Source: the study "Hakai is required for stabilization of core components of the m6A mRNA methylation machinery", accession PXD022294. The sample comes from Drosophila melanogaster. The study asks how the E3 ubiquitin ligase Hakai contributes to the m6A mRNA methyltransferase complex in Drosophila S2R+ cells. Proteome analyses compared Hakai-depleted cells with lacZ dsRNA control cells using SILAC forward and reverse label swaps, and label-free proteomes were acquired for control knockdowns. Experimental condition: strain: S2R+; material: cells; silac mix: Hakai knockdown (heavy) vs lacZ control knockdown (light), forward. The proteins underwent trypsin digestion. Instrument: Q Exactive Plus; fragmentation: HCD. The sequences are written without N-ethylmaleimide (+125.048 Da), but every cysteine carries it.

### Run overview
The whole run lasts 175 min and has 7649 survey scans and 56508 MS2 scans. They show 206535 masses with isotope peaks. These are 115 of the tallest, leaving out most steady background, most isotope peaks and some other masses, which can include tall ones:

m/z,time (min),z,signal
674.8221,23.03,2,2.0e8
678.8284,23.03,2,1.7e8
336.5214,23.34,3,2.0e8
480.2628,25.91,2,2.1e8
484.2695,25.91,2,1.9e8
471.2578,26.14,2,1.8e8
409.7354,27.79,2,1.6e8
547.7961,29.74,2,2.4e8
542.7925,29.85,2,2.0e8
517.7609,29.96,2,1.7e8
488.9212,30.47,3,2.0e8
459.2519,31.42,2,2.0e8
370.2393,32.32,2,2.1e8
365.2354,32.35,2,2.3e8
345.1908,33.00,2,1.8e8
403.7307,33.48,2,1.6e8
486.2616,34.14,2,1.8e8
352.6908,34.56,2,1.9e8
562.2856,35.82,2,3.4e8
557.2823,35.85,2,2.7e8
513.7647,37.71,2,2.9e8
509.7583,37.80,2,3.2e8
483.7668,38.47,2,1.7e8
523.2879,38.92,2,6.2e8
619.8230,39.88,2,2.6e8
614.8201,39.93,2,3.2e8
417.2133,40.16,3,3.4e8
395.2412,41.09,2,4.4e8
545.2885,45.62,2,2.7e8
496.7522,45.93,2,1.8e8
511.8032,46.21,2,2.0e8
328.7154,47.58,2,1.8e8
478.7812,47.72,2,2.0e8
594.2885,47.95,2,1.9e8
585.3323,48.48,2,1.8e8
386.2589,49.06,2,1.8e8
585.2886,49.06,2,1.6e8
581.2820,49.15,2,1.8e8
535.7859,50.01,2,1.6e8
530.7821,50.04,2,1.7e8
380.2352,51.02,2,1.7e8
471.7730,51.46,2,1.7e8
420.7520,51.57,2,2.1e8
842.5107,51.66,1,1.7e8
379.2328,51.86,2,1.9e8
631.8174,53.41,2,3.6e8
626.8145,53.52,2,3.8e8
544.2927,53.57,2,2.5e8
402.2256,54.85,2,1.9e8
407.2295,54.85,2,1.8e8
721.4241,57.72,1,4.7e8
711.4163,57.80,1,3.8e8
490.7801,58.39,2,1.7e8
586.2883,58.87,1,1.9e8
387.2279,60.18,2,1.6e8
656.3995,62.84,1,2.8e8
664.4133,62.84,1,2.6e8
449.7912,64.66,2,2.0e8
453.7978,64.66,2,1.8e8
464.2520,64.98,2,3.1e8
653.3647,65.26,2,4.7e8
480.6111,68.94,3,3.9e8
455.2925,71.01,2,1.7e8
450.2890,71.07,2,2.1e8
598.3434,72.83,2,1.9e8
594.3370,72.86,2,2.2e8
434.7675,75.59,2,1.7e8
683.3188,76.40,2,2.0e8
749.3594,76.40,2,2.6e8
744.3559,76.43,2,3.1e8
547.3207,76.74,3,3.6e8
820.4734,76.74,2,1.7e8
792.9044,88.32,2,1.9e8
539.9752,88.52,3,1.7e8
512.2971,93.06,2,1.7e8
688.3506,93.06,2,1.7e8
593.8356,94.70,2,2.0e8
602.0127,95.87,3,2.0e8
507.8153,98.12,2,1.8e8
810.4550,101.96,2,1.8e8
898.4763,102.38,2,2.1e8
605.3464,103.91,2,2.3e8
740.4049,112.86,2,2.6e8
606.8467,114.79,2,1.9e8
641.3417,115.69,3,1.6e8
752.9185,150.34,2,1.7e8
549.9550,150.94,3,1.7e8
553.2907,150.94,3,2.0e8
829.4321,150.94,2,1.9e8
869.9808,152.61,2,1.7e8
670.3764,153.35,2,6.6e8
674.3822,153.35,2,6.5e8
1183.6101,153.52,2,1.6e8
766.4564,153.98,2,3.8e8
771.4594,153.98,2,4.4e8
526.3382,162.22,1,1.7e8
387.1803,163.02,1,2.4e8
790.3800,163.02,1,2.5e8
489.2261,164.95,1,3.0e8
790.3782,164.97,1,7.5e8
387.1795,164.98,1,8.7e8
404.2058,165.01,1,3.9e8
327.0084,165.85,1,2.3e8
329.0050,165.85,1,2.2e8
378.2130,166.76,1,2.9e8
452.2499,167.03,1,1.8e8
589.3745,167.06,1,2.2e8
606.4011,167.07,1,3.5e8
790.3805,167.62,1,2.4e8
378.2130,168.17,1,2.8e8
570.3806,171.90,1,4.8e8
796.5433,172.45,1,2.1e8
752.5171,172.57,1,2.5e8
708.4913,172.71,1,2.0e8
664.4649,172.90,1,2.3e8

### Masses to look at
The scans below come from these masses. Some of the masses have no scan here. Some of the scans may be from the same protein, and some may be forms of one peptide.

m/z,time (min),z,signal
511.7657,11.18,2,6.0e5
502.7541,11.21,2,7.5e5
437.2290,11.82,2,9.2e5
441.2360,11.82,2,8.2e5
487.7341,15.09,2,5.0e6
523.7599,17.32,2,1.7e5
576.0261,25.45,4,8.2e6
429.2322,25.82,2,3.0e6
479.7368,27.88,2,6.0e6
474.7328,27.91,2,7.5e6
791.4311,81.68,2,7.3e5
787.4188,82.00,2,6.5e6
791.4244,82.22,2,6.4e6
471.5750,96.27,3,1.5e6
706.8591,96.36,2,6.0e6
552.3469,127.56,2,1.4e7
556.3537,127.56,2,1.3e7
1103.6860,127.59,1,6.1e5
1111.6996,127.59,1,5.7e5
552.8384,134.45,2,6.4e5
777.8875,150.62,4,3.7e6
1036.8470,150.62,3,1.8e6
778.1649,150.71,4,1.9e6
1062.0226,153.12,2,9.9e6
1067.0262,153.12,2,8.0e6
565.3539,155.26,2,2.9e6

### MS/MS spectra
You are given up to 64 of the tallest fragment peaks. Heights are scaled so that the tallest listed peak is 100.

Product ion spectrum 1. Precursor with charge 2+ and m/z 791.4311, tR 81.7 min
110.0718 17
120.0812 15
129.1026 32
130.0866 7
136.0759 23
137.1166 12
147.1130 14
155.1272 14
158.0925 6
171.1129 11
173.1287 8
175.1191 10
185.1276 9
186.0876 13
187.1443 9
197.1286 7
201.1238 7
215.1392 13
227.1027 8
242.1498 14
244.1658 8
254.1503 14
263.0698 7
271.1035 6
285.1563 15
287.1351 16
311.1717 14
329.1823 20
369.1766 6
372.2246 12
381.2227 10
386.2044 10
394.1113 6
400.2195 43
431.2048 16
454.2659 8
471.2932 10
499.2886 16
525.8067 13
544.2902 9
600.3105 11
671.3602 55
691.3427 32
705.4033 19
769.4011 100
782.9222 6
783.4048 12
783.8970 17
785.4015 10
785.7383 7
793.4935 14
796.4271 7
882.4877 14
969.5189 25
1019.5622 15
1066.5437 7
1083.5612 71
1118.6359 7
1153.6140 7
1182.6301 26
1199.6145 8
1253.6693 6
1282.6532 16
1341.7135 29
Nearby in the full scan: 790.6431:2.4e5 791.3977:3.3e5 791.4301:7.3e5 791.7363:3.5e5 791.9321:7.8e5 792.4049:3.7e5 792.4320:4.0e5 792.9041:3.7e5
Top candidate: LTNAVNSLPQLM(+15.99)EK(+8.01), probability 90%
From: Protein sly1 homolog (Slh, Q24179)
Fragment assignments: 155.1272 (y1) | 431.2048 (y3) | 544.2902 (y4) | 769.4011 (y6) | 882.4877 (y7) | 969.5189 (y8) | 1083.5612 (y9) | 1182.6301 (y10) | 1253.6693 (y11) | 215.1392 (b2) | 329.1823 (b3) | 400.2195 (b4) | 499.2886 (b5) | 137.1166 (y1-H2O) | 705.4033 (y6-CH4SO) | 1019.5622 (y9-CH4SO) | 1066.5437 (y9-NH3) | 1118.6359 (y10-CH4SO) | 197.1286 (b2-H2O) | 311.1717 (b3-H2O) | 796.4271 (b8-NH3) | 187.1443 (a2) | 372.2246 (a4) | 471.2932 (a5) | 158.0925 (int(NA-CO)) | 171.1129 (int(AV)) | 173.1287 (int(SL-CO)) | 186.0876 (int(NA)) | 201.1238 (int(SL)) | 242.1498 (int(QL)) | 285.1563 (int(NAV)) | 287.1351 (int(TNA)) | 386.2044 (int(TNAV))

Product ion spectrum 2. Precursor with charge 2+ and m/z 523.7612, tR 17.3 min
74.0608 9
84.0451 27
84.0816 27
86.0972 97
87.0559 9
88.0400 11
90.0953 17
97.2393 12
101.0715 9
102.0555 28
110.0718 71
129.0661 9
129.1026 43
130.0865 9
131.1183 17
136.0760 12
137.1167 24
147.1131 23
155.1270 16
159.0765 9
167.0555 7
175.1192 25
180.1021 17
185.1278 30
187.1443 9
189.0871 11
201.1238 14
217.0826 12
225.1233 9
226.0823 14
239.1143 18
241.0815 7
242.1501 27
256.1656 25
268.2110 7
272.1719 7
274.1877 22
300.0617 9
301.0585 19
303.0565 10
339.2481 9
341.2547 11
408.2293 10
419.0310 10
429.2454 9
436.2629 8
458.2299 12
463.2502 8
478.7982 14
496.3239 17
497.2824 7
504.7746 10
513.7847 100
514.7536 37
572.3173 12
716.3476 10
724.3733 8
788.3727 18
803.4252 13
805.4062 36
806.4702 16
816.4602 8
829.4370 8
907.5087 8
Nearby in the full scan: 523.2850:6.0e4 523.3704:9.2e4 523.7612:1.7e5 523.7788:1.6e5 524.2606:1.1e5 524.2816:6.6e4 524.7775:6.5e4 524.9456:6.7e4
Top candidate: not identified

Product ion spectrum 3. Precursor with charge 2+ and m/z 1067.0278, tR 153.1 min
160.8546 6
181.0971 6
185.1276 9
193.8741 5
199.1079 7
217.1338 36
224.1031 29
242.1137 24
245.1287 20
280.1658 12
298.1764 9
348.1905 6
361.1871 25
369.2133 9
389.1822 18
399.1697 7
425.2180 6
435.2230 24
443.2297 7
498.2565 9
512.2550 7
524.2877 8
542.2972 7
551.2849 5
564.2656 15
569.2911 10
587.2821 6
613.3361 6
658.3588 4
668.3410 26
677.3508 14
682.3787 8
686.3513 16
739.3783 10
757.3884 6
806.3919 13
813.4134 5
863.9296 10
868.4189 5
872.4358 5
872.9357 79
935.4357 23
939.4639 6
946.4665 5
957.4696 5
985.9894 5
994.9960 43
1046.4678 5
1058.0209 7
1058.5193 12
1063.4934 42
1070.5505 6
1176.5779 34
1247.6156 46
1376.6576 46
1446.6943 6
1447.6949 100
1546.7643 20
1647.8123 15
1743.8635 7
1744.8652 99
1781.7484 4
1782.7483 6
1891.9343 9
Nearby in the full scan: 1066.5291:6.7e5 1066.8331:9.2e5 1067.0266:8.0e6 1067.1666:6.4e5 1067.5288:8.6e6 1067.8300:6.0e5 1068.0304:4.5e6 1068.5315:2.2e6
Top candidate: GSPFPTVAEAIQEELESYR(+10.01), probability 99%
From: Protein sly1 homolog (Slh, Q24179)
Fragment assignments: 185.1276 (y1) | 348.1905 (y2) | 435.2230 (y3) | 564.2656 (y4) | 677.3508 (y5) | 806.3919 (y6) | 935.4357 (y7) | 1063.4934 (y8) | 1176.5779 (y9) | 1247.6156 (y10) | 1376.6576 (y11) | 1447.6949 (y12) | 1546.7643 (y13) | 1647.8123 (y14) | 1744.8652 (y15) | 872.9357 (y15++) | 1891.9343 (y16) | 946.4665 (y16++) | 994.9960 (y17++) | 242.1137 (b3) | 389.1822 (b4) | 587.2821 (b6) | 686.3513 (b7) | 757.3884 (b8) | 957.4696 (b10) | 1070.5505 (b11) | 1046.4678 (y8-NH3) | 863.9296 (y15-H2O++) | 985.9894 (y17-H2O++) | 224.1031 (b3-H2O) | 668.3410 (b7-H2O) | 739.3783 (b8-H2O) | 868.4189 (b9-H2O) | 939.4639 (b10-H2O) | 361.1871 (a4) | 658.3588 (a7) | 1058.0209 (parent-H2O++) | 1058.5193 (parent-NH3++) | 181.0971 (int(PT-H2O)) | 199.1079 (int(PT)) | 217.1338 (int(PF-CO)) | 245.1287 (int(PF)) | 280.1658 (int(PTV-H2O)) | 298.1764 (int(PTV)) | 369.2133 (int(PTVA)) | 443.2297 (int(PFPT)) | 498.2565 (int(PTVAE)) | 542.2972 (int(PFPTV)) | 569.2911 (int(PTVAEA)) | 613.3361 (int(PFPTVA))

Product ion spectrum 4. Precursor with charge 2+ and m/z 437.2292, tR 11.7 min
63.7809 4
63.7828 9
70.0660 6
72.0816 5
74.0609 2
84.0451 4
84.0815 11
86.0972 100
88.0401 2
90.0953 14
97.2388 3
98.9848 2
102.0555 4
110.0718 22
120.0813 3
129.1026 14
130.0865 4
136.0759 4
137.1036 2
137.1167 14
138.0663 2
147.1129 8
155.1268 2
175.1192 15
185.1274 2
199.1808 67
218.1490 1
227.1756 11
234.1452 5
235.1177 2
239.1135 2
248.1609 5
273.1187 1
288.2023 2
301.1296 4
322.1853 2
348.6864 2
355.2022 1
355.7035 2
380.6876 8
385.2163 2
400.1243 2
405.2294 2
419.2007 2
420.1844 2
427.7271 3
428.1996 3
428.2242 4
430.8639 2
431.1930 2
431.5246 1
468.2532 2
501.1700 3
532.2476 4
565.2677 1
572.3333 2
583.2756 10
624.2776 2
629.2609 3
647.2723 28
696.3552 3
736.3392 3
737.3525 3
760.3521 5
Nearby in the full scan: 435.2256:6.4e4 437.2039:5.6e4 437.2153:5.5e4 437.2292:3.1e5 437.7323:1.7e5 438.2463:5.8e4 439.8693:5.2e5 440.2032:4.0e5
Top candidate: LIDM(+15.99)HTK, probability 99%
From: Protein sly1 homolog (Slh, Q24179)
Fragment assignments: 147.1129 (y1) | 248.1609 (y2) | 385.2163 (y3) | 532.2476 (y4) | 647.2723 (y5) | 760.3521 (y6) | 380.6876 (y6++) | 227.1756 (b2) | 129.1026 (y1-H2O) | 130.0865 (y1-NH3) | 468.2532 (y4-CH4SO) | 629.2609 (y5-H2O) | 348.6864 (y6-CH4SO++) | 199.1808 (a2) | 405.2294 (parent-CH4SO++) | 428.2242 (parent-H2O++) | 239.1135 (int(HT)) | 400.1243 (int(DM(+15.99)H)) | 74.0609 (immonium T) | 84.0815 (immonium K-NH3) | 86.0972 (immonium L/I) | 88.0401 (immonium D) | 110.0718 (immonium H)

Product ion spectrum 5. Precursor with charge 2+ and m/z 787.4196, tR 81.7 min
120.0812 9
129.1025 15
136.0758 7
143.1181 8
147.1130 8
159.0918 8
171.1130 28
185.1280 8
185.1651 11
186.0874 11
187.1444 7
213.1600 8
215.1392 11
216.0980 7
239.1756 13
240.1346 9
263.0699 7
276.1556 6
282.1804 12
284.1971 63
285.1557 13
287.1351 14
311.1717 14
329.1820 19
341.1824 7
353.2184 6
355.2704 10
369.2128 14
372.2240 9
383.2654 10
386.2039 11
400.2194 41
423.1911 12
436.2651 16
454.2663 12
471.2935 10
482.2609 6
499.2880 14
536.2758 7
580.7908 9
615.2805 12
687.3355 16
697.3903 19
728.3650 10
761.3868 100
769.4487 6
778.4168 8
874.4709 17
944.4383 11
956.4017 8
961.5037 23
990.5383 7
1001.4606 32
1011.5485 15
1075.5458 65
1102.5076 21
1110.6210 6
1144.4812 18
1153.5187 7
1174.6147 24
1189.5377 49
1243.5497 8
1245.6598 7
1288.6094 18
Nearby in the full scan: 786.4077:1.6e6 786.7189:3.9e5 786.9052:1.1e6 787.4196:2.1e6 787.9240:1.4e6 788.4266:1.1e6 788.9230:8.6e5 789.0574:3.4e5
Against scan 1, the neutral mass is about 8.02 Da lighter. The peaks in common include that scan's b2, b3, b4 and b5. Moved by the same mass: scan 1's y3 to 423.1911, y4 to 536.2758, y6 to 761.3868, y7 to 874.4709, y8 to 961.5037.
Top candidate: LTNAVNSLPQLM(+15.99)EK, probability 99%
From: Protein sly1 homolog (Slh, Q24179)
Fragment assignments: 147.1130 (y1) | 276.1556 (y2) | 423.1911 (y3) | 536.2758 (y4) | 761.3868 (y6) | 874.4709 (y7) | 961.5037 (y8) | 1075.5458 (y9) | 1174.6147 (y10) | 1245.6598 (y11) | 215.1392 (b2) | 329.1820 (b3) | 400.2194 (b4) | 499.2880 (b5) | 129.1025 (y1-H2O) | 697.3903 (y6-CH4SO) | 1011.5485 (y9-CH4SO) | 1110.6210 (y10-CH4SO) | 311.1717 (b3-H2O) | 482.2609 (b5-NH3) | 187.1444 (a2) | 372.2240 (a4) | 471.2935 (a5) | 778.4168 (parent-H2O++) | 285.1557 (int(NAV)) | 287.1351 (int(TNA)) | 386.2039 (int(TNAV)) | 615.2805 (int(PQLM(+15.99)E))

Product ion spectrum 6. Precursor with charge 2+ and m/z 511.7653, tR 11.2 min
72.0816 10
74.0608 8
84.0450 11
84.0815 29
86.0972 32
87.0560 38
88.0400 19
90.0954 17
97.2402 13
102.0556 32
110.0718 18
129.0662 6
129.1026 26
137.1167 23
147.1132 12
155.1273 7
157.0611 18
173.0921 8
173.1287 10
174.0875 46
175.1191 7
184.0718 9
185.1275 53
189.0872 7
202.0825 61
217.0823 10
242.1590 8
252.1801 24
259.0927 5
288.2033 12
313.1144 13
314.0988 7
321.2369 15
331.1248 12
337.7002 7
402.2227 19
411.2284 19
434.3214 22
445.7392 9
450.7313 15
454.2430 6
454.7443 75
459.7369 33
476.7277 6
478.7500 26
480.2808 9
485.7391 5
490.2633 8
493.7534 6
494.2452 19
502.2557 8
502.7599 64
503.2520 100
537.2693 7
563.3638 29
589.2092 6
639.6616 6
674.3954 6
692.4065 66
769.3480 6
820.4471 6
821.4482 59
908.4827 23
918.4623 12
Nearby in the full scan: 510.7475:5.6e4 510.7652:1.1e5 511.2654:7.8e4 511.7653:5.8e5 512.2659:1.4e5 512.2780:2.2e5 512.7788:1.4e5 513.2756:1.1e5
Top candidate: NSEEEIK(+8.01)R(+10.01), probability 99%
From: Protein sly1 homolog (Slh, Q24179)
Fragment assignments: 185.1275 (y1) | 321.2369 (y2) | 434.3214 (y3) | 563.3638 (y4) | 692.4065 (y5) | 821.4482 (y6) | 411.2284 (y6++) | 908.4827 (y7) | 454.7443 (y7++) | 202.0825 (b2) | 331.1248 (b3) | 589.2092 (b5) | 674.3954 (y5-H2O) | 337.7002 (y5-H2O++) | 402.2227 (y6-H2O++) | 445.7392 (y7-H2O++) | 184.0718 (b2-H2O) | 313.1144 (b3-H2O) | 314.0988 (b3-NH3) | 87.0560 (a1) | 174.0875 (a2) | 502.7599 (parent-H2O++) | 503.2520 (parent-NH3++) | 189.0872 (int(SE-CO)) | 217.0823 (int(SE)) | 259.0927 (int(EE)) | 84.0450 (immonium E-H2O) | 86.0972 (immonium L/I) | 102.0556 (immonium E)

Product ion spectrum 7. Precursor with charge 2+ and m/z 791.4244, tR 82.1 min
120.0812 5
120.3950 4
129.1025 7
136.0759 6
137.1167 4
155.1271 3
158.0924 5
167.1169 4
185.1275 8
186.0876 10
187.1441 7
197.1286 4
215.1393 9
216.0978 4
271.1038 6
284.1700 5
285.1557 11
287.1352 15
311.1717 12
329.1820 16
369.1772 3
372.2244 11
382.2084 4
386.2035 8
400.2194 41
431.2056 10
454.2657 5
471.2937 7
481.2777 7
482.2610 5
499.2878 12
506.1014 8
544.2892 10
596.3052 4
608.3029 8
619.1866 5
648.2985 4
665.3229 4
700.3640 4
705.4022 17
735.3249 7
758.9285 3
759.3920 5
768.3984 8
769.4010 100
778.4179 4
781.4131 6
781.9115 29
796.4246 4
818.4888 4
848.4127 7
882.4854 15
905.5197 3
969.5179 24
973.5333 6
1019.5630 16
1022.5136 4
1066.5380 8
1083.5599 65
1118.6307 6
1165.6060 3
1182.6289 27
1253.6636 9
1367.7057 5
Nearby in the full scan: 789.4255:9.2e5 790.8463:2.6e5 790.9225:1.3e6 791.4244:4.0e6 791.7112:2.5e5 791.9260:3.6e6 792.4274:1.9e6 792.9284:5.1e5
The same precursor as scan 1 and at about the same time. The peaks in common include scan 1's y3, y4, y6, y7, y8, y9, y10 and y11.
Top candidate: LTNAVNSLPQLM(+15.99)EK(+8.01), probability 99%
From: Protein sly1 homolog (Slh, Q24179)
Fragment assignments: 155.1271 (y1) | 284.1700 (y2) | 431.2056 (y3) | 544.2892 (y4) | 769.4010 (y6) | 882.4854 (y7) | 969.5179 (y8) | 1083.5599 (y9) | 1182.6289 (y10) | 1253.6636 (y11) | 1367.7057 (y12) | 215.1393 (b2) | 329.1820 (b3) | 400.2194 (b4) | 499.2878 (b5) | 700.3640 (b7) | 137.1167 (y1-H2O) | 705.4022 (y6-CH4SO) | 818.4888 (y7-CH4SO) | 905.5197 (y8-CH4SO) | 1019.5630 (y9-CH4SO) | 1066.5380 (y9-NH3) | 1118.6307 (y10-CH4SO) | 1165.6060 (y10-NH3) | 197.1286 (b2-H2O) | 311.1717 (b3-H2O) | 382.2084 (b4-H2O) | 481.2777 (b5-H2O) | 482.2610 (b5-NH3) | 596.3052 (b6-NH3) | 796.4246 (b8-NH3) | 187.1441 (a2) | 372.2244 (a4) | 471.2937 (a5) | 158.0924 (int(NA-CO)) | 186.0876 (int(NA)) | 216.0978 (int(TN)) | 285.1557 (int(NAV)) | 287.1352 (int(TNA)) | 386.2035 (int(TNAV))

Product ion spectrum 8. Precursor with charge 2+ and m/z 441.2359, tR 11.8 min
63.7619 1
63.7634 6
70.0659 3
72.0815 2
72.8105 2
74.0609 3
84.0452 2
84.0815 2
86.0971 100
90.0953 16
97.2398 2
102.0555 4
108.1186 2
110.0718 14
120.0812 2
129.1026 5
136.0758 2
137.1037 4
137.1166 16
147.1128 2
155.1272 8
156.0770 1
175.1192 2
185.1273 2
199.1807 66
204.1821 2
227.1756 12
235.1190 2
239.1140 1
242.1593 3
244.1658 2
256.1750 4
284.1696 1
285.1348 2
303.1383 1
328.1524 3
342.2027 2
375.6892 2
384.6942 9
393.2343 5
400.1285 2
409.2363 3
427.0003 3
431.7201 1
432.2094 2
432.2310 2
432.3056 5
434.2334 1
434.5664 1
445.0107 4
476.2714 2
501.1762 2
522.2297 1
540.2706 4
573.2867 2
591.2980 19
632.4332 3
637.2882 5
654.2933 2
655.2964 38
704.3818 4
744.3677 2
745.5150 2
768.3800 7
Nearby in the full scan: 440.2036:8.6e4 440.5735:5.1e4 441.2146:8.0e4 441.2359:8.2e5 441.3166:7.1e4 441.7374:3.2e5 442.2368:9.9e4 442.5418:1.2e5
Relative to scan 4, this peptide measures about 8.01 Da heavier. The peaks in common include scan 4's b2. Moved by the same mass: scan 4's y1 to 155.1272, y2 to 256.1750, y3 to 393.2343, y4 to 540.2706, y5 to 655.2964.
Top candidate: LIDM(+15.99)HTK(+8.01), probability 99%
From: Protein sly1 homolog (Slh, Q24179)
Fragment assignments: 155.1272 (y1) | 256.1750 (y2) | 393.2343 (y3) | 540.2706 (y4) | 655.2964 (y5) | 328.1524 (y5++) | 768.3800 (y6) | 384.6942 (y6++) | 227.1756 (b2) | 342.2027 (b3) | 137.1166 (y1-H2O) | 476.2714 (y4-CH4SO) | 591.2980 (y5-CH4SO) | 637.2882 (y5-H2O) | 704.3818 (y6-CH4SO) | 375.6892 (y6-H2O++) | 199.1807 (a2) | 409.2363 (parent-CH4SO++) | 432.2310 (parent-H2O++) | 239.1140 (int(HT)) | 400.1285 (int(DM(+15.99)H)) | 501.1762 (int(DM(+15.99)HT)) | 74.0609 (immonium T) | 86.0971 (immonium L/I) | 110.0718 (immonium H)

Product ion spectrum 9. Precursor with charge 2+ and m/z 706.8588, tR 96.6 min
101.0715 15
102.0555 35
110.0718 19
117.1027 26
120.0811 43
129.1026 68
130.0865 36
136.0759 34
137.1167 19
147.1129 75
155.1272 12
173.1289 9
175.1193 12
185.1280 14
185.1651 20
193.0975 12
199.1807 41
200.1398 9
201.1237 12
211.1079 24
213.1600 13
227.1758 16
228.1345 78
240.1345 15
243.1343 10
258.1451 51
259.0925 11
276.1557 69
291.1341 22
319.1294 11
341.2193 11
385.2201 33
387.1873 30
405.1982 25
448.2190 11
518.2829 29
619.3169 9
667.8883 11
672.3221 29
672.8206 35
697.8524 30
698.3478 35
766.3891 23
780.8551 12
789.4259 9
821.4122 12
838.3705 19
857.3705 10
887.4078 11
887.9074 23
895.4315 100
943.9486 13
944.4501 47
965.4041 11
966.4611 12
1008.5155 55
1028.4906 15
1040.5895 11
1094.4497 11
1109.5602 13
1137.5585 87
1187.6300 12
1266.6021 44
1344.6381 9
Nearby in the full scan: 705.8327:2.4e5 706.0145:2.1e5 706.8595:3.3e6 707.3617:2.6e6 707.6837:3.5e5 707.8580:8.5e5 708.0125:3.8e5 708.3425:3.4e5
Top candidate: RLDSFFEIEEK, probability 99%
From: Protein sly1 homolog (Slh, Q24179)
Fragment assignments: 147.1129 (y1) | 276.1557 (y2) | 405.1982 (y3) | 518.2829 (y4) | 1028.4906 (y8) | 385.2201 (b3) | 619.3169 (b5) | 766.3891 (b6) | 895.4315 (b7) | 448.2190 (b7++) | 1008.5155 (b8) | 1137.5585 (b9) | 1266.6021 (b10) | 129.1026 (y1-H2O) | 130.0865 (y1-NH3) | 258.1451 (y2-H2O) | 387.1873 (y3-H2O) | 1109.5602 (a9) | 697.8524 (parent-H2O++) | 698.3478 (parent-NH3++) | 243.1343 (int(EI)) | 259.0925 (int(EE)) | 102.0555 (immonium E) | 120.0811 (immonium F)

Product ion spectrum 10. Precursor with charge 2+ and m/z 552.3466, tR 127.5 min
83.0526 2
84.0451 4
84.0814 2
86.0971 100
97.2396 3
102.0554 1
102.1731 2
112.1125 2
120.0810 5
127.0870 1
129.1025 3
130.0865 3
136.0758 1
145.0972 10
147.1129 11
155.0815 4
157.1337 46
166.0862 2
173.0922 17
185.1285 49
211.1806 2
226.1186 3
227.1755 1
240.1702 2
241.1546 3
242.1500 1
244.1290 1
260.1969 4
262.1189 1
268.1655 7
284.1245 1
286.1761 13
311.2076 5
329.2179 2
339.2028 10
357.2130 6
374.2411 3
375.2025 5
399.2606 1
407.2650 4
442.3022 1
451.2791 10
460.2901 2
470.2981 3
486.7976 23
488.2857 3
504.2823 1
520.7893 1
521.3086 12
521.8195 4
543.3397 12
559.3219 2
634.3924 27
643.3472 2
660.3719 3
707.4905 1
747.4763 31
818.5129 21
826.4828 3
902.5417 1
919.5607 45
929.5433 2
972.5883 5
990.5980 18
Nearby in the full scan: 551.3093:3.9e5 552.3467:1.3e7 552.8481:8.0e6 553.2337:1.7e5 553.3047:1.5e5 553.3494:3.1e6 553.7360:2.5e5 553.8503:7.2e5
Top candidate: IATAILNFIK, probability 99%
From: Protein sly1 homolog (Slh, Q24179)
Fragment assignments: 147.1129 (y1) | 260.1969 (y2) | 407.2650 (y3) | 521.3086 (y4) | 634.3924 (y5) | 747.4763 (y6) | 374.2411 (y6++) | 818.5129 (y7) | 919.5607 (y8) | 990.5980 (y9) | 185.1285 (b2) | 286.1761 (b3) | 357.2130 (b4) | 470.2981 (b5) | 129.1025 (y1-H2O) | 130.0865 (y1-NH3) | 504.2823 (y4-NH3) | 902.5417 (y8-NH3) | 451.2791 (y8-H2O++) | 972.5883 (y9-H2O) | 486.7976 (y9-H2O++) | 268.1655 (b3-H2O) | 339.2028 (b4-H2O) | 826.4828 (b8-H2O) | 157.1337 (a2) | 329.2179 (a4) | 442.3022 (a5) | 543.3397 (parent-H2O++) | 145.0972 (int(AT-CO)) | 155.0815 (int(AT-H2O)) | 173.0922 (int(AT)) | 226.1186 (int(ATA-H2O)) | 227.1755 (int(IL)) | 244.1290 (int(ATA)) | 262.1189 (int(NF)) | 375.2025 (int(LNF)) | 399.2606 (int(TAIL)) | 488.2857 (int(ILNF)) | 84.0814 (immonium K-NH3) | 86.0971 (immonium L/I) | 120.0810 (immonium F)

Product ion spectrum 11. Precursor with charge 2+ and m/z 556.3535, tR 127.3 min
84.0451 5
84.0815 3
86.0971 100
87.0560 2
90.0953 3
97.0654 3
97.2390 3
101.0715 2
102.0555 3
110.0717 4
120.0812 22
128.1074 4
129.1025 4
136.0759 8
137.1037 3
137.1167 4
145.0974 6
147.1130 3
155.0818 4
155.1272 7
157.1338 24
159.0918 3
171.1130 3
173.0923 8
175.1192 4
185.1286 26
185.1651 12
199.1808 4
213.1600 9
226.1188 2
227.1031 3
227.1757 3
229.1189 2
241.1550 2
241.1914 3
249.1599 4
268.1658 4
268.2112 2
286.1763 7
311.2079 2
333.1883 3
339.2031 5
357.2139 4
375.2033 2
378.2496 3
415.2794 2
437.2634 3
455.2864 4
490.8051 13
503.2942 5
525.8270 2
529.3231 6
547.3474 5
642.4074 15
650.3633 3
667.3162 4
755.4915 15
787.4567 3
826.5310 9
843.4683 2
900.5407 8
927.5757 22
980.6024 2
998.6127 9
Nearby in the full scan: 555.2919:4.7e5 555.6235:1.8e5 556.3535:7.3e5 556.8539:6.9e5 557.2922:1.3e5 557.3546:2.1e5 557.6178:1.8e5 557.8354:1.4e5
Compared with scan 10, the neutral mass is about 8.01 Da heavier. Recurring here: scan 10's b2, b3 and b4. Shifted by that mass: that scan's y1 to 155.1272, y2 to 268.2112, y3 to 415.2794, y4 to 529.3231, y5 to 642.4074.
Top candidate: IATAILNFIK(+8.01), probability 99%
From: Protein sly1 homolog (Slh, Q24179)
Fragment assignments: 155.1272 (y1) | 268.2112 (y2) | 415.2794 (y3) | 529.3231 (y4) | 642.4074 (y5) | 755.4915 (y6) | 378.2496 (y6++) | 826.5310 (y7) | 927.5757 (y8) | 998.6127 (y9) | 185.1286 (b2) | 286.1763 (b3) | 357.2139 (b4) | 137.1167 (y1-H2O) | 455.2864 (y8-H2O++) | 980.6024 (y9-H2O) | 490.8051 (y9-H2O++) | 268.1658 (b3-H2O) | 339.2031 (b4-H2O) | 157.1338 (a2) | 547.3474 (parent-H2O++) | 145.0974 (int(AT-CO)) | 155.0818 (int(AT-H2O)) | 173.0923 (int(AT)) | 199.1808 (int(IL-CO)) | 227.1757 (int(IL)) | 375.2033 (int(LNF)) | 86.0971 (immonium L/I) | 87.0560 (immonium N) | 120.0812 (immonium F)

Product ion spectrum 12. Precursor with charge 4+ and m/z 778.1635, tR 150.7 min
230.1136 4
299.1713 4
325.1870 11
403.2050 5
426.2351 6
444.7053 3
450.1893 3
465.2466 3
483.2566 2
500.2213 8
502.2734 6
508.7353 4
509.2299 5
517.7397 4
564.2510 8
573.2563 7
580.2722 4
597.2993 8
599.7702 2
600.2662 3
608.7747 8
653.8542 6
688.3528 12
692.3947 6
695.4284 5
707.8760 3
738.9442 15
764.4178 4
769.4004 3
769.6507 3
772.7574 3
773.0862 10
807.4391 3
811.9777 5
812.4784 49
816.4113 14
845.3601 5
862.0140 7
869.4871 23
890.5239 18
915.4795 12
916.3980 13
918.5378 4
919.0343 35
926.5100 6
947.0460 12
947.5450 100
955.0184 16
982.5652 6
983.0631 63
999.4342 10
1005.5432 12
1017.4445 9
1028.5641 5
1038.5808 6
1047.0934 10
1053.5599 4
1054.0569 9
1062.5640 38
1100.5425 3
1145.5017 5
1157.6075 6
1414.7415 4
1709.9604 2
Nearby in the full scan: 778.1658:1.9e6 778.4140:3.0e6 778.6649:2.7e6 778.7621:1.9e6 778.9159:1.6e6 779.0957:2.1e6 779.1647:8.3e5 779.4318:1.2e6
Top candidate: ANLFHM(+15.99)DATQAGGGVFSFQR(+10.01)PVLLLLDR(+10.01), probability 90%
From: Protein sly1 homolog (Slh, Q24179)
Fragment assignments: 695.4284 (y11++) | 738.9442 (y12++) | 812.4784 (y13++) | 862.0140 (y14++) | 890.5239 (y15++) | 919.0343 (y16++) | 947.5450 (y17++) | 983.0631 (y18++) | 1047.0934 (y19++) | 299.1713 (b3) | 845.3601 (b7) | 916.3980 (b8) | 1017.4445 (b9) | 509.2299 (b9++) | 1145.5017 (b10) | 573.2563 (b10++) | 608.7747 (b11++) | 1038.5808 (y19-NH3++) | 450.1893 (b8-NH3++) | 999.4342 (b9-H2O) | 500.2213 (b9-H2O++) | 564.2510 (b10-H2O++) | 599.7702 (b11-H2O++) | 600.2662 (b11-NH3++) | 230.1136 (int(TQ))

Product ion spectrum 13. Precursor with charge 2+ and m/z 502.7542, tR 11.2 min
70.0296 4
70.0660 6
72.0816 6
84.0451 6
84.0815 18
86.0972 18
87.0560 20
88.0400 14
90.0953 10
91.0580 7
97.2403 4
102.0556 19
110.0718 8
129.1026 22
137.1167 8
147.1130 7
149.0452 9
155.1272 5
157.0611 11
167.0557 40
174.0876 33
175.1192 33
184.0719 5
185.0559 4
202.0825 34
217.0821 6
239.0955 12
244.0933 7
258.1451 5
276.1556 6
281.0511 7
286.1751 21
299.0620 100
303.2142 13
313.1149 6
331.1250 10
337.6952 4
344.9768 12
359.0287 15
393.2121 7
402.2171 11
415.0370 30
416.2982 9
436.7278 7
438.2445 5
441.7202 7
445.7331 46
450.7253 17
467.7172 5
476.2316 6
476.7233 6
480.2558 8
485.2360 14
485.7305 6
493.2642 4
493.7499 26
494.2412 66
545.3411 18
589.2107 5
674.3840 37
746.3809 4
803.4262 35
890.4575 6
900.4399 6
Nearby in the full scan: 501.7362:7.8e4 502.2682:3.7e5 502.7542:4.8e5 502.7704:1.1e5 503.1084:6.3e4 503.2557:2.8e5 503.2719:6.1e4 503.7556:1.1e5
Compared with scan 6, this peptide measures about 18.02 Da lighter. Recurring here: that scan's b2, b3 and b5. Shifted by that mass: scan 6's y2 to 303.2142, y3 to 416.2982, y4 to 545.3411, y5 to 674.3840, y6 to 803.4262.
Top candidate: NSEEEIKR, probability 99%
From: Protein sly1 homolog (Slh, Q24179)
Fragment assignments: 175.1192 (y1) | 303.2142 (y2) | 416.2982 (y3) | 545.3411 (y4) | 674.3840 (y5) | 337.6952 (y5++) | 803.4262 (y6) | 402.2171 (y6++) | 890.4575 (y7) | 445.7331 (y7++) | 202.0825 (b2) | 331.1250 (b3) | 589.2107 (b5) | 393.2121 (y6-H2O++) | 436.7278 (y7-H2O++) | 184.0719 (b2-H2O) | 185.0559 (b2-NH3) | 313.1149 (b3-H2O) | 87.0560 (a1) | 174.0876 (a2) | 493.7499 (parent-H2O++) | 494.2412 (parent-NH3++) | 217.0821 (int(SE)) | 84.0451 (immonium E-H2O) | 84.0815 (immonium K-NH3) | 86.0972 (immonium L/I) | 102.0556 (immonium E)

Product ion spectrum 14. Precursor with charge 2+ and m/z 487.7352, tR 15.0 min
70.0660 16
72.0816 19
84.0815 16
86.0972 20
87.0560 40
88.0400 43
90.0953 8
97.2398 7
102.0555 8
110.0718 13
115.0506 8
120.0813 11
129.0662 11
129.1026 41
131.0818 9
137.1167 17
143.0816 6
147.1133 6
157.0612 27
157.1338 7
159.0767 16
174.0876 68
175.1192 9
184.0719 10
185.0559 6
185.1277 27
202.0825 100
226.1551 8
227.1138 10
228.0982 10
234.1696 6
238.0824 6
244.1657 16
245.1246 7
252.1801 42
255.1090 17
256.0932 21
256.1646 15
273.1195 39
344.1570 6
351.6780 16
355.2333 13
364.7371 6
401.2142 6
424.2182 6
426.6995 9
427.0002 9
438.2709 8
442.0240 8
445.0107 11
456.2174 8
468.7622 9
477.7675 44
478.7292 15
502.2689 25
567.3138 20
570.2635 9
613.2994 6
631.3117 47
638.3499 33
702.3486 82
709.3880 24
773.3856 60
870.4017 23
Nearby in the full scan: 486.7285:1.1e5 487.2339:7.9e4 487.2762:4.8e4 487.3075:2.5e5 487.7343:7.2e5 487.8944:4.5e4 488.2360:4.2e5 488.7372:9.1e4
Top candidate: NSAAEM(+15.99)VAR(+10.01), probability 99%
From: Protein sly1 homolog (Slh, Q24179)
Fragment assignments: 185.1277 (y1) | 256.1646 (y2) | 355.2333 (y3) | 502.2689 (y4) | 631.3117 (y5) | 702.3486 (y6) | 351.6780 (y6++) | 773.3856 (y7) | 202.0825 (b2) | 273.1195 (b3) | 344.1570 (b4) | 438.2709 (y4-CH4SO) | 567.3138 (y5-CH4SO) | 613.2994 (y5-H2O) | 638.3499 (y6-CH4SO) | 709.3880 (y7-CH4SO) | 184.0719 (b2-H2O) | 185.0559 (b2-NH3) | 255.1090 (b3-H2O) | 256.0932 (b3-NH3) | 87.0560 (a1) | 174.0876 (a2) | 245.1246 (a3) | 478.7292 (parent-H2O++) | 131.0818 (int(SA-CO)) | 143.0816 (int(AA)) | 159.0767 (int(SA)) | 72.0816 (immonium V) | 102.0555 (immonium E)

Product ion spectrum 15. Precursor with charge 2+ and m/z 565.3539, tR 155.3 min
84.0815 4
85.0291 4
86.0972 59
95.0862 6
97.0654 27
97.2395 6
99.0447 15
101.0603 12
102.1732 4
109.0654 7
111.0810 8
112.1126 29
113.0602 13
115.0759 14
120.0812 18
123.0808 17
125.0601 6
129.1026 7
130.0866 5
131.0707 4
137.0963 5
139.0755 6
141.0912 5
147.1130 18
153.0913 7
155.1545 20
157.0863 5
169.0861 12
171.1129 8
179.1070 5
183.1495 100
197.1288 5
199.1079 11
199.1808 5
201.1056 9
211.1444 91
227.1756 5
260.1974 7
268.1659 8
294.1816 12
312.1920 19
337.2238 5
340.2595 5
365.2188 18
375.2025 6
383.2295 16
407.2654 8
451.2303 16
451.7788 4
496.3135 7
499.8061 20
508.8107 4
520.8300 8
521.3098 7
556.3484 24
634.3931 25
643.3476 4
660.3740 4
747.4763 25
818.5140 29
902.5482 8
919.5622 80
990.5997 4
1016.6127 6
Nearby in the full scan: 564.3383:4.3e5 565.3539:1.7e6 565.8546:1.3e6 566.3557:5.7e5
Compared with scan 10, this peptide measures about 26.01 Da heavier. Shared peaks include scan 10's y2, y3, y4, y5, y6, y7, y8 and y9. Shifted by that mass: scan 10's b2 to 211.1444, b3 to 312.1920, b4 to 383.2295, b5 to 496.3135.
Top candidate: (+26.02)-IATAILNFIK, probability 60% / something unlisted, probability 40%
From: Protein sly1 homolog (Slh, Q24179), if the peptide is right
Fragment assignments: 147.1130 (y1) | 260.1974 (y2) | 407.2654 (y3) | 521.3098 (y4) | 634.3931 (y5) | 747.4763 (y6) | 818.5140 (y7) | 919.5622 (y8) | 990.5997 (y9) | 211.1444 (b2) | 312.1920 (b3) | 383.2295 (b4) | 496.3135 (b5) | 129.1026 (y1-H2O) | 130.0866 (y1-NH3) | 294.1816 (b3-H2O) | 365.2188 (b4-H2O) | 112.1126 (a1) | 183.1495 (a2) | 556.3484 (parent-H2O++) | 199.1808 (int(IL-CO)) | 227.1756 (int(IL)) | 375.2025 (int(LNF)) | 84.0815 (immonium K-NH3) | 86.0972 (immonium L/I) | 120.0812 (immonium F)

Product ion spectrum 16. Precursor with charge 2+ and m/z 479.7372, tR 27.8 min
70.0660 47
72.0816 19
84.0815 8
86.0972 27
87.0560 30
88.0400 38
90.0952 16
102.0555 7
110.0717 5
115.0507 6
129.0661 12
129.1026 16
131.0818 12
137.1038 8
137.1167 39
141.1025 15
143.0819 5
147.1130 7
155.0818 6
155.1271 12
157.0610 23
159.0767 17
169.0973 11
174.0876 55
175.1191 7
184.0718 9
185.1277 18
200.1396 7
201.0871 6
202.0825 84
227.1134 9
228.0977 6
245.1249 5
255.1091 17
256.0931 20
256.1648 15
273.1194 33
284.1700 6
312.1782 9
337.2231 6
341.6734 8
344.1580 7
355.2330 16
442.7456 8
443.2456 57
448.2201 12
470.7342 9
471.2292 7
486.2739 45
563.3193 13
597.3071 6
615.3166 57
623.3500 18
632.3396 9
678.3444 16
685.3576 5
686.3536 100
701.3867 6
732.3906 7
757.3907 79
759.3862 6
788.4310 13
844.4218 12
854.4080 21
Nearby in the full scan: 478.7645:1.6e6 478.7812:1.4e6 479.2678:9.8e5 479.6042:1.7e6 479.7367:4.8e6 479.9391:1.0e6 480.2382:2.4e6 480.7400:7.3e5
Against scan 14, the neutral mass is about 16.00 Da lighter. Shared peaks include scan 14's b2, b3, b4, y1, y2 and y3. Moved by the same mass: scan 14's y4 to 486.2739, y5 to 615.3166, y6 to 686.3536, y7 to 757.3907.
Top candidate: NSAAEMVAR(+10.01), probability 99%
From: Protein sly1 homolog (Slh, Q24179)
Fragment assignments: 185.1277 (y1) | 256.1648 (y2) | 355.2330 (y3) | 486.2739 (y4) | 615.3166 (y5) | 686.3536 (y6) | 757.3907 (y7) | 844.4218 (y8) | 202.0825 (b2) | 273.1194 (b3) | 344.1580 (b4) | 337.2231 (y3-H2O) | 597.3071 (y5-H2O) | 184.0718 (b2-H2O) | 255.1091 (b3-H2O) | 256.0931 (b3-NH3) | 87.0560 (a1) | 174.0876 (a2) | 245.1249 (a3) | 470.7342 (parent-H2O++) | 131.0818 (int(SA-CO)) | 143.0819 (int(AA)) | 159.0767 (int(SA)) | 201.0871 (int(AE)) | 72.0816 (immonium V) | 102.0555 (immonium E)

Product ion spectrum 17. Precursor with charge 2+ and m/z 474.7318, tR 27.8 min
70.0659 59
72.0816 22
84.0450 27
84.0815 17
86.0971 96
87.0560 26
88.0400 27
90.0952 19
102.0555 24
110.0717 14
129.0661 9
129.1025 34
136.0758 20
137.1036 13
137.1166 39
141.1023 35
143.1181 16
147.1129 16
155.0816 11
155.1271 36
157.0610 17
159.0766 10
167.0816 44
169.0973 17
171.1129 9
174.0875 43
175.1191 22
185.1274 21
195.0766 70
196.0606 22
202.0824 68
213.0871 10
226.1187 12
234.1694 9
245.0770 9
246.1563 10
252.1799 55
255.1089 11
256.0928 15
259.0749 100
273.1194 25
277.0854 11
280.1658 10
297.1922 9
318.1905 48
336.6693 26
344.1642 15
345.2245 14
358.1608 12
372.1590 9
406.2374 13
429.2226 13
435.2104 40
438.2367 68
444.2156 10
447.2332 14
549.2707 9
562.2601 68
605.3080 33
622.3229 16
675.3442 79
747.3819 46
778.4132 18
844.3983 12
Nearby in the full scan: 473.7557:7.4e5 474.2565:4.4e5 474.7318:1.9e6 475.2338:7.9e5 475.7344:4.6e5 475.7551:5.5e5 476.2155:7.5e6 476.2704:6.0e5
Against scan 16, this peptide measures about 10.01 Da lighter. Recurring here: that scan's b2 and b3. Shifted by that mass: that scan's y1 to 175.1191, y2 to 246.1563, y3 to 345.2245, y5 to 605.3080, y7 to 747.3819.
Top candidate: NSAAEMVAR, probability 99%
From: Protein sly1 homolog (Slh, Q24179)
Fragment assignments: 175.1191 (y1) | 246.1563 (y2) | 345.2245 (y3) | 605.3080 (y5) | 747.3819 (y7) | 202.0824 (b2) | 273.1194 (b3) | 255.1089 (b3-H2O) | 256.0928 (b3-NH3) | 87.0560 (a1) | 174.0875 (a2) | 72.0816 (immonium V) | 84.0450 (immonium E-H2O) | 102.0555 (immonium E)

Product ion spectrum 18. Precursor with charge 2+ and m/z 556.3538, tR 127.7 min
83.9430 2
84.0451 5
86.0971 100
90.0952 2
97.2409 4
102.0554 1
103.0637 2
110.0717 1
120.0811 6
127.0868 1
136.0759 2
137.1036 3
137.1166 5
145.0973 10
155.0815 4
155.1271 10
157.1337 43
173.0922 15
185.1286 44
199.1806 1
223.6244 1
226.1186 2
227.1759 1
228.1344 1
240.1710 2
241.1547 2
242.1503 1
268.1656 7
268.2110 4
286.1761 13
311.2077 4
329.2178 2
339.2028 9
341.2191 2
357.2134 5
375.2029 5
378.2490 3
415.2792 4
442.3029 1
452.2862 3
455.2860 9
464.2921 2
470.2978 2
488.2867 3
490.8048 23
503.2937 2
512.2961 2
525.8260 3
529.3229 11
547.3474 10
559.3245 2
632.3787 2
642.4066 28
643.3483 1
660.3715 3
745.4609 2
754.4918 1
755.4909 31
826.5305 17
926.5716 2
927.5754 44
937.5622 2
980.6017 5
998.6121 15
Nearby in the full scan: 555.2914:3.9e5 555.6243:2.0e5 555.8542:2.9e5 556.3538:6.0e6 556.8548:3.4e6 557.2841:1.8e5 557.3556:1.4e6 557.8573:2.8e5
The same precursor as scan 11 and at about the same time. The peaks in common include that scan's y3, y4, y5, y6, y6++, y7, y8 and y9.
Top candidate: IATAILNFIK(+8.01), probability 99%
From: Protein sly1 homolog (Slh, Q24179)
Fragment assignments: 155.1271 (y1) | 268.2110 (y2) | 415.2792 (y3) | 529.3229 (y4) | 642.4066 (y5) | 755.4909 (y6) | 378.2490 (y6++) | 826.5305 (y7) | 927.5754 (y8) | 464.2921 (y8++) | 998.6121 (y9) | 185.1286 (b2) | 286.1761 (b3) | 357.2134 (b4) | 470.2978 (b5) | 137.1166 (y1-H2O) | 512.2961 (y4-NH3) | 455.2860 (y8-H2O++) | 980.6017 (y9-H2O) | 490.8048 (y9-H2O++) | 268.1656 (b3-H2O) | 339.2028 (b4-H2O) | 452.2862 (b5-H2O) | 157.1337 (a2) | 329.2178 (a4) | 442.3029 (a5) | 547.3474 (parent-H2O++) | 145.0973 (int(AT-CO)) | 155.0815 (int(AT-H2O)) | 173.0922 (int(AT)) | 199.1806 (int(IL-CO)) | 227.1759 (int(IL)) | 228.1344 (int(LN)) | 341.2191 (int(ILN)) | 375.2029 (int(LNF)) | 488.2867 (int(ILNF)) | 86.0971 (immonium L/I) | 120.0811 (immonium F)

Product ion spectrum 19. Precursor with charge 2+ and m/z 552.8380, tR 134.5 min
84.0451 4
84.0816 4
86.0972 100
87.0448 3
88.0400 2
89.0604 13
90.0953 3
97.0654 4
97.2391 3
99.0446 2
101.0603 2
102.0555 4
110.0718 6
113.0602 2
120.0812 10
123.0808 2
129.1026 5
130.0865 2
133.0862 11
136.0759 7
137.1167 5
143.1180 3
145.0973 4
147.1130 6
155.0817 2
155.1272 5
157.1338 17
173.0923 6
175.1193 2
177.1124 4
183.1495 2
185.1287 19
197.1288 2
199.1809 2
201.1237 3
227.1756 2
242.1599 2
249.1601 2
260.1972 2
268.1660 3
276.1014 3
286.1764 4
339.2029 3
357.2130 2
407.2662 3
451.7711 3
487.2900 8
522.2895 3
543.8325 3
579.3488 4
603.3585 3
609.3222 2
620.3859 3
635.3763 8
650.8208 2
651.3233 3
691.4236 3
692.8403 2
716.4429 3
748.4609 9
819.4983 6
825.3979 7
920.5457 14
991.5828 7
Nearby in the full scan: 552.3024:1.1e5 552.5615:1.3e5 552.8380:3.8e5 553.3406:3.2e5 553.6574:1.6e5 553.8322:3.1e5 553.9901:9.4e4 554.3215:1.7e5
Compared with scan 10, the neutral mass is about 0.98 Da heavier. Recurring here: that scan's b2, b3, b4, y1, y2 and y3. Shifted by that mass: that scan's y4 to 522.2895, y5 to 635.3763, y6 to 748.4609, y7 to 819.4983, y8 to 920.5457.
Top candidate: IATAILN(+0.98)FIK, probability 99%
From: Protein sly1 homolog (Slh, Q24179)
Fragment assignments: 147.1130 (y1) | 260.1972 (y2) | 407.2662 (y3) | 522.2895 (y4) | 635.3763 (y5) | 748.4609 (y6) | 819.4983 (y7) | 920.5457 (y8) | 991.5828 (y9) | 185.1287 (b2) | 286.1764 (b3) | 357.2130 (b4) | 129.1026 (y1-H2O) | 130.0865 (y1-NH3) | 451.7711 (y8-H2O++) | 487.2900 (y9-H2O++) | 268.1660 (b3-H2O) | 339.2029 (b4-H2O) | 157.1338 (a2) | 543.8325 (parent-H2O++) | 145.0973 (int(AT-CO)) | 155.0817 (int(AT-H2O)) | 173.0923 (int(AT)) | 199.1809 (int(IL-CO)) | 227.1756 (int(IL)) | 84.0816 (immonium K-NH3) | 86.0972 (immonium L/I) | 120.0812 (immonium F)

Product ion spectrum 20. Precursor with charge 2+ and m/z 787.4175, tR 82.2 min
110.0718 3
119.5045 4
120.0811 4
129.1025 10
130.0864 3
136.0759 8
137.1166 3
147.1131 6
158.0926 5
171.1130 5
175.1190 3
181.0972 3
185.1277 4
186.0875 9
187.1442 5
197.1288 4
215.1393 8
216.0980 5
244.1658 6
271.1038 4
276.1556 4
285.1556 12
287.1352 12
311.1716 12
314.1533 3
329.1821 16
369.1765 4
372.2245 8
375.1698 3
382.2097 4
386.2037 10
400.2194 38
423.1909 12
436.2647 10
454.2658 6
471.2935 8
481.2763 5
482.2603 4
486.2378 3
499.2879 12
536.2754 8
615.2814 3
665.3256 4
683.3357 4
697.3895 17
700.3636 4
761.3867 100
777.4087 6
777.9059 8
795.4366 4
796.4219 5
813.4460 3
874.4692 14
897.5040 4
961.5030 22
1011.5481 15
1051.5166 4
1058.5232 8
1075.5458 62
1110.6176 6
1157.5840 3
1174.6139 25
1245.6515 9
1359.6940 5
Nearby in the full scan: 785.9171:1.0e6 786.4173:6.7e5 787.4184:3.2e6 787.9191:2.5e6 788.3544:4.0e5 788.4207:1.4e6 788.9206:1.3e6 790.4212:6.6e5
Same precursor as scan 5 and at about the same time. Shared peaks include scan 5's y3, y4, y6, y7, y8, y9, y10 and y11.
Top candidate: LTNAVNSLPQLM(+15.99)EK, probability 99%
From: Protein sly1 homolog (Slh, Q24179)
Fragment assignments: 147.1131 (y1) | 276.1556 (y2) | 423.1909 (y3) | 536.2754 (y4) | 761.3867 (y6) | 874.4692 (y7) | 961.5030 (y8) | 1075.5458 (y9) | 1174.6139 (y10) | 1245.6515 (y11) | 1359.6940 (y12) | 215.1393 (b2) | 329.1821 (b3) | 400.2194 (b4) | 499.2879 (b5) | 700.3636 (b7) | 813.4460 (b8) | 129.1025 (y1-H2O) | 130.0864 (y1-NH3) | 697.3895 (y6-CH4SO) | 897.5040 (y8-CH4SO) | 1011.5481 (y9-CH4SO) | 1058.5232 (y9-NH3) | 1110.6176 (y10-CH4SO) | 1157.5840 (y10-NH3) | 197.1288 (b2-H2O) | 311.1716 (b3-H2O) | 382.2097 (b4-H2O) | 481.2763 (b5-H2O) | 482.2603 (b5-NH3) | 683.3357 (b7-NH3) | 795.4366 (b8-H2O) | 796.4219 (b8-NH3) | 187.1442 (a2) | 372.2245 (a4) | 471.2935 (a5) | 158.0926 (int(NA-CO)) | 171.1130 (int(AV)) | 186.0875 (int(NA)) | 216.0980 (int(TN)) | 285.1556 (int(NAV)) | 287.1352 (int(TNA)) | 386.2037 (int(TNAV)) | 486.2378 (int(PQLM(+15.99))) | 615.2814 (int(PQLM(+15.99)E))

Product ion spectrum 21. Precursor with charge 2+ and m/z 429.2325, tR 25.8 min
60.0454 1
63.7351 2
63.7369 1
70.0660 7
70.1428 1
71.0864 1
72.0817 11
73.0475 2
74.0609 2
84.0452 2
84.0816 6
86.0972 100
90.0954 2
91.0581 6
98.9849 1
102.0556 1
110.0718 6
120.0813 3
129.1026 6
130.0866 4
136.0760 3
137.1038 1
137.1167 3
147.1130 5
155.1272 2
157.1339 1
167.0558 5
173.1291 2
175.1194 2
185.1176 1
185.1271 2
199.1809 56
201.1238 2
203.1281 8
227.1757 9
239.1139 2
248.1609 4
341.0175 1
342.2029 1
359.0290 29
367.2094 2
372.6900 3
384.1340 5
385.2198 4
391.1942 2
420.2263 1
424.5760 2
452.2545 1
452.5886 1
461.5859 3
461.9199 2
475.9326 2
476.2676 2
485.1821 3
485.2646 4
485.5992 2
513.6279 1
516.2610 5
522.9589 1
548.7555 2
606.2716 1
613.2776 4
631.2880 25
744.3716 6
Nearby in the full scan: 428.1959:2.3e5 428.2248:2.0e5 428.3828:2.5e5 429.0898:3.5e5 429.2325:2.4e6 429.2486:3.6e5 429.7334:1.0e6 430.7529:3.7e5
Relative to scan 4, the neutral mass is about 15.99 Da lighter. Recurring here: scan 4's b2, y1, y2 and y3. Shifted by that mass, divided by the ion's charge: scan 4's y4 to 516.2610, y5 to 631.2880, y6 to 744.3716, y6++ to 372.6900.
Top candidate: LIDMHTK, probability 99%
From: Protein sly1 homolog (Slh, Q24179)
Fragment assignments: 147.1130 (y1) | 248.1609 (y2) | 385.2198 (y3) | 516.2610 (y4) | 631.2880 (y5) | 744.3716 (y6) | 372.6900 (y6++) | 227.1757 (b2) | 342.2029 (b3) | 129.1026 (y1-H2O) | 130.0866 (y1-NH3) | 367.2094 (y3-H2O) | 613.2776 (y5-H2O) | 199.1809 (a2) | 420.2263 (parent-H2O++) | 239.1139 (int(HT)) | 384.1340 (int(DMH)) | 485.1821 (int(DMHT)) | 74.0609 (immonium T) | 84.0816 (immonium K-NH3) | 86.0972 (immonium L/I) | 110.0718 (immonium H)

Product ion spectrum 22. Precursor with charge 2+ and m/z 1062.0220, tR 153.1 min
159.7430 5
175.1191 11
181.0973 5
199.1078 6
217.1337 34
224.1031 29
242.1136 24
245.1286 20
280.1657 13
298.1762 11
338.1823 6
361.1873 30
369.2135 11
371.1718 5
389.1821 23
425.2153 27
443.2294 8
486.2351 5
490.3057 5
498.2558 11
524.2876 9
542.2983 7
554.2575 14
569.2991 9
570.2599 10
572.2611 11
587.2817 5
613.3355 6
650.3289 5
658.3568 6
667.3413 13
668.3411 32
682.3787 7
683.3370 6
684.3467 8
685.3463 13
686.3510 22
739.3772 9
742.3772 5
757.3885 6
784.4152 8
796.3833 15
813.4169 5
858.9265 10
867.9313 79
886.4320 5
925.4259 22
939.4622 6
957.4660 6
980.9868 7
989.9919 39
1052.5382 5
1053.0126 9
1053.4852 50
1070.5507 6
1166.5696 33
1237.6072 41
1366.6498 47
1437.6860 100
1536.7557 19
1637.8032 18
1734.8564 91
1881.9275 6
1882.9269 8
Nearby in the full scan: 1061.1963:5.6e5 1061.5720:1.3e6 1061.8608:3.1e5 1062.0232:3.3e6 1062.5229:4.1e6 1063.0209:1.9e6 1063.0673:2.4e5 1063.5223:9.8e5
Against scan 3, the neutral mass is about 10.01 Da lighter. Recurring here: that scan's b3, b4, b6, b7, b8, b10 and b11. Moved by the same mass: scan 3's y1 to 175.1191, y2 to 338.1823, y3 to 425.2153, y4 to 554.2575, y5 to 667.3413.
Top candidate: GSPFPTVAEAIQEELESYR, probability 99%
From: Protein sly1 homolog (Slh, Q24179)
Fragment assignments: 175.1191 (y1) | 338.1823 (y2) | 425.2153 (y3) | 554.2575 (y4) | 667.3413 (y5) | 796.3833 (y6) | 925.4259 (y7) | 1053.4852 (y8) | 1166.5696 (y9) | 1237.6072 (y10) | 1366.6498 (y11) | 1437.6860 (y12) | 1536.7557 (y13) | 1637.8032 (y14) | 1734.8564 (y15) | 867.9313 (y15++) | 1881.9275 (y16) | 989.9919 (y17++) | 242.1136 (b3) | 389.1821 (b4) | 486.2351 (b5) | 587.2817 (b6) | 686.3510 (b7) | 757.3885 (b8) | 886.4320 (b9) | 957.4660 (b10) | 1070.5507 (b11) | 858.9265 (y15-H2O++) | 980.9868 (y17-H2O++) | 224.1031 (b3-H2O) | 371.1718 (b4-H2O) | 668.3411 (b7-H2O) | 739.3772 (b8-H2O) | 939.4622 (b10-H2O) | 1052.5382 (b11-H2O) | 361.1873 (a4) | 658.3568 (a7) | 1053.0126 (parent-H2O++) | 181.0973 (int(PT-H2O)) | 199.1078 (int(PT)) | 217.1337 (int(PF-CO)) | 245.1286 (int(PF)) | 280.1657 (int(PTV-H2O)) | 298.1762 (int(PTV)) | 369.2135 (int(PTVA)) | 443.2294 (int(PFPT)) | 498.2558 (int(PTVAE)) | 542.2983 (int(PFPTV)) | 613.3355 (int(PFPTVA)) | 1882.9269 (y16 M+1)

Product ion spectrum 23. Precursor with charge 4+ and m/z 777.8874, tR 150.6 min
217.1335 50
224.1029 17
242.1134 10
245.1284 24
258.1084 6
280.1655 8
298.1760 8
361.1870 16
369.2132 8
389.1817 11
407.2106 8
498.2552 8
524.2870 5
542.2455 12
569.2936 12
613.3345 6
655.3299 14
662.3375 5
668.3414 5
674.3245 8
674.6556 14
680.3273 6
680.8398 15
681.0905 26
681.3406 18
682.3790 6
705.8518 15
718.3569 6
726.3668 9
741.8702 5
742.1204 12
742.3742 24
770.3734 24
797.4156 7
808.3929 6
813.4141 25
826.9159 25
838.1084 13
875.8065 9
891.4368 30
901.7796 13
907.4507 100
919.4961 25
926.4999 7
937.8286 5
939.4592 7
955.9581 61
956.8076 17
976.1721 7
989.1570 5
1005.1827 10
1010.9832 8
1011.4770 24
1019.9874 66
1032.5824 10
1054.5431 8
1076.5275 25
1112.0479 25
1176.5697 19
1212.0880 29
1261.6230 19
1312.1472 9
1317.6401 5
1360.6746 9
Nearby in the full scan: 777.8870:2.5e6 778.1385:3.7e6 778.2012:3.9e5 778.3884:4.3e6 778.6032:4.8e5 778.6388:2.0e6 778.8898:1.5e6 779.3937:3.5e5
Against scan 22, this peptide measures about 985.49 Da heavier. Recurring here: scan 22's b3 and b4. Moved by the same mass, divided by the ion's charge: scan 22's y15++ to 1360.6746 (y23++ here).
Top candidate: GSPFPTVAEAIQEELESYRNSEEEIKR, probability 99%
From: Protein sly1 homolog (Slh, Q24179)
Fragment assignments: 662.3375 (y10++) | 705.8518 (y11++) | 770.3734 (y12++) | 826.9159 (y13++) | 891.4368 (y14++) | 955.9581 (y15++) | 1019.9874 (y16++) | 680.3273 (y16+++) | 1076.5275 (y17++) | 1112.0479 (y18++) | 1176.5697 (y19++) | 1212.0880 (y20++) | 808.3929 (y20+++) | 1261.6230 (y21++) | 1312.1472 (y22++) | 1360.6746 (y23++) | 907.4507 (y23+++) | 741.8702 (y25++++) | 242.1134 (b3) | 389.1817 (b4) | 1010.9832 (y16-H2O++) | 1011.4770 (y16-NH3++) | 224.1029 (b3-H2O) | 668.3414 (b7-H2O) | 939.4592 (b10-H2O) | 361.1870 (a4) | 217.1335 (int(PF-CO)) | 245.1284 (int(PF)) | 258.1084 (int(QE)) | 280.1655 (int(PTV-H2O)) | 298.1760 (int(PTV)) | 369.2132 (int(PTVA)) | 498.2552 (int(PTVAE)) | 569.2936 (int(PTVAEA)) | 613.3345 (int(PFPTVA)) | 742.1204 (y25++++ M+1) | 742.3742 (y25++++ M+2)

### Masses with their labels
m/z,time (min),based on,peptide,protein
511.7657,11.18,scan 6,NSEEEIK(+8.01)R(+10.01),Slh
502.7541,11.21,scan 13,NSEEEIKR,Slh
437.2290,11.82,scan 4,LIDM(+15.99)HTK,Slh
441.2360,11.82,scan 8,LIDM(+15.99)HTK(+8.01),Slh
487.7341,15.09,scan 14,NSAAEM(+15.99)VAR(+10.01),Slh
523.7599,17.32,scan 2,unknown,-
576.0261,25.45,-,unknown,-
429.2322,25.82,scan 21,LIDMHTK,Slh
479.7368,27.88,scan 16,NSAAEMVAR(+10.01),Slh
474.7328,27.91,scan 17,NSAAEMVAR,Slh
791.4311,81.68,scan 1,LTNAVNSLPQLM(+15.99)EK(+8.01),Slh
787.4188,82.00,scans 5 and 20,LTNAVNSLPQLM(+15.99)EK,Slh
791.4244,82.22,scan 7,LTNAVNSLPQLM(+15.99)EK(+8.01),Slh
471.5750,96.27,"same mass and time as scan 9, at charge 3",RLDSFFEIEEK,Slh
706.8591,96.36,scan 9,RLDSFFEIEEK,Slh
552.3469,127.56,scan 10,IATAILNFIK,Slh
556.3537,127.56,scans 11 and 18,IATAILNFIK(+8.01),Slh
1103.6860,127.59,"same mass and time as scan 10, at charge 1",IATAILNFIK,Slh
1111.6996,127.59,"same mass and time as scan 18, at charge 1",IATAILNFIK(+8.01),Slh
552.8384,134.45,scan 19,IATAILN(+0.98)FIK,Slh
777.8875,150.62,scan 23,GSPFPTVAEAIQEELESYRNSEEEIKR,Slh
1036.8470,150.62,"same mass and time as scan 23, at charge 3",GSPFPTVAEAIQEELESYRNSEEEIKR,Slh
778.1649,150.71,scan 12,ANLFHM(+15.99)DATQAGGGVFSFQR(+10.01)PVLLLLDR(+10.01),Slh
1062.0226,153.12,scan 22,GSPFPTVAEAIQEELESYR,Slh
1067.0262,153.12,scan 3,GSPFPTVAEAIQEELESYR(+10.01),Slh
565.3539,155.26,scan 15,(+26.02)-IATAILNFIK (uncertain),"Slh, if the peptide is right"

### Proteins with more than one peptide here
- Scans 1, 3, 4, 5, 6, 7, 8, 9, 10, 11, 12, 13, 14, 16, 17, 18, 19, 20, 21, 22 and 23: 9 peptides of Protein sly1 homolog (Slh, Q24179). These scans cover residues 204-212, 227-254, 315-341, 366-379, 382-398 and 401-411 of its 639 residues. Scan 15 may belong here too.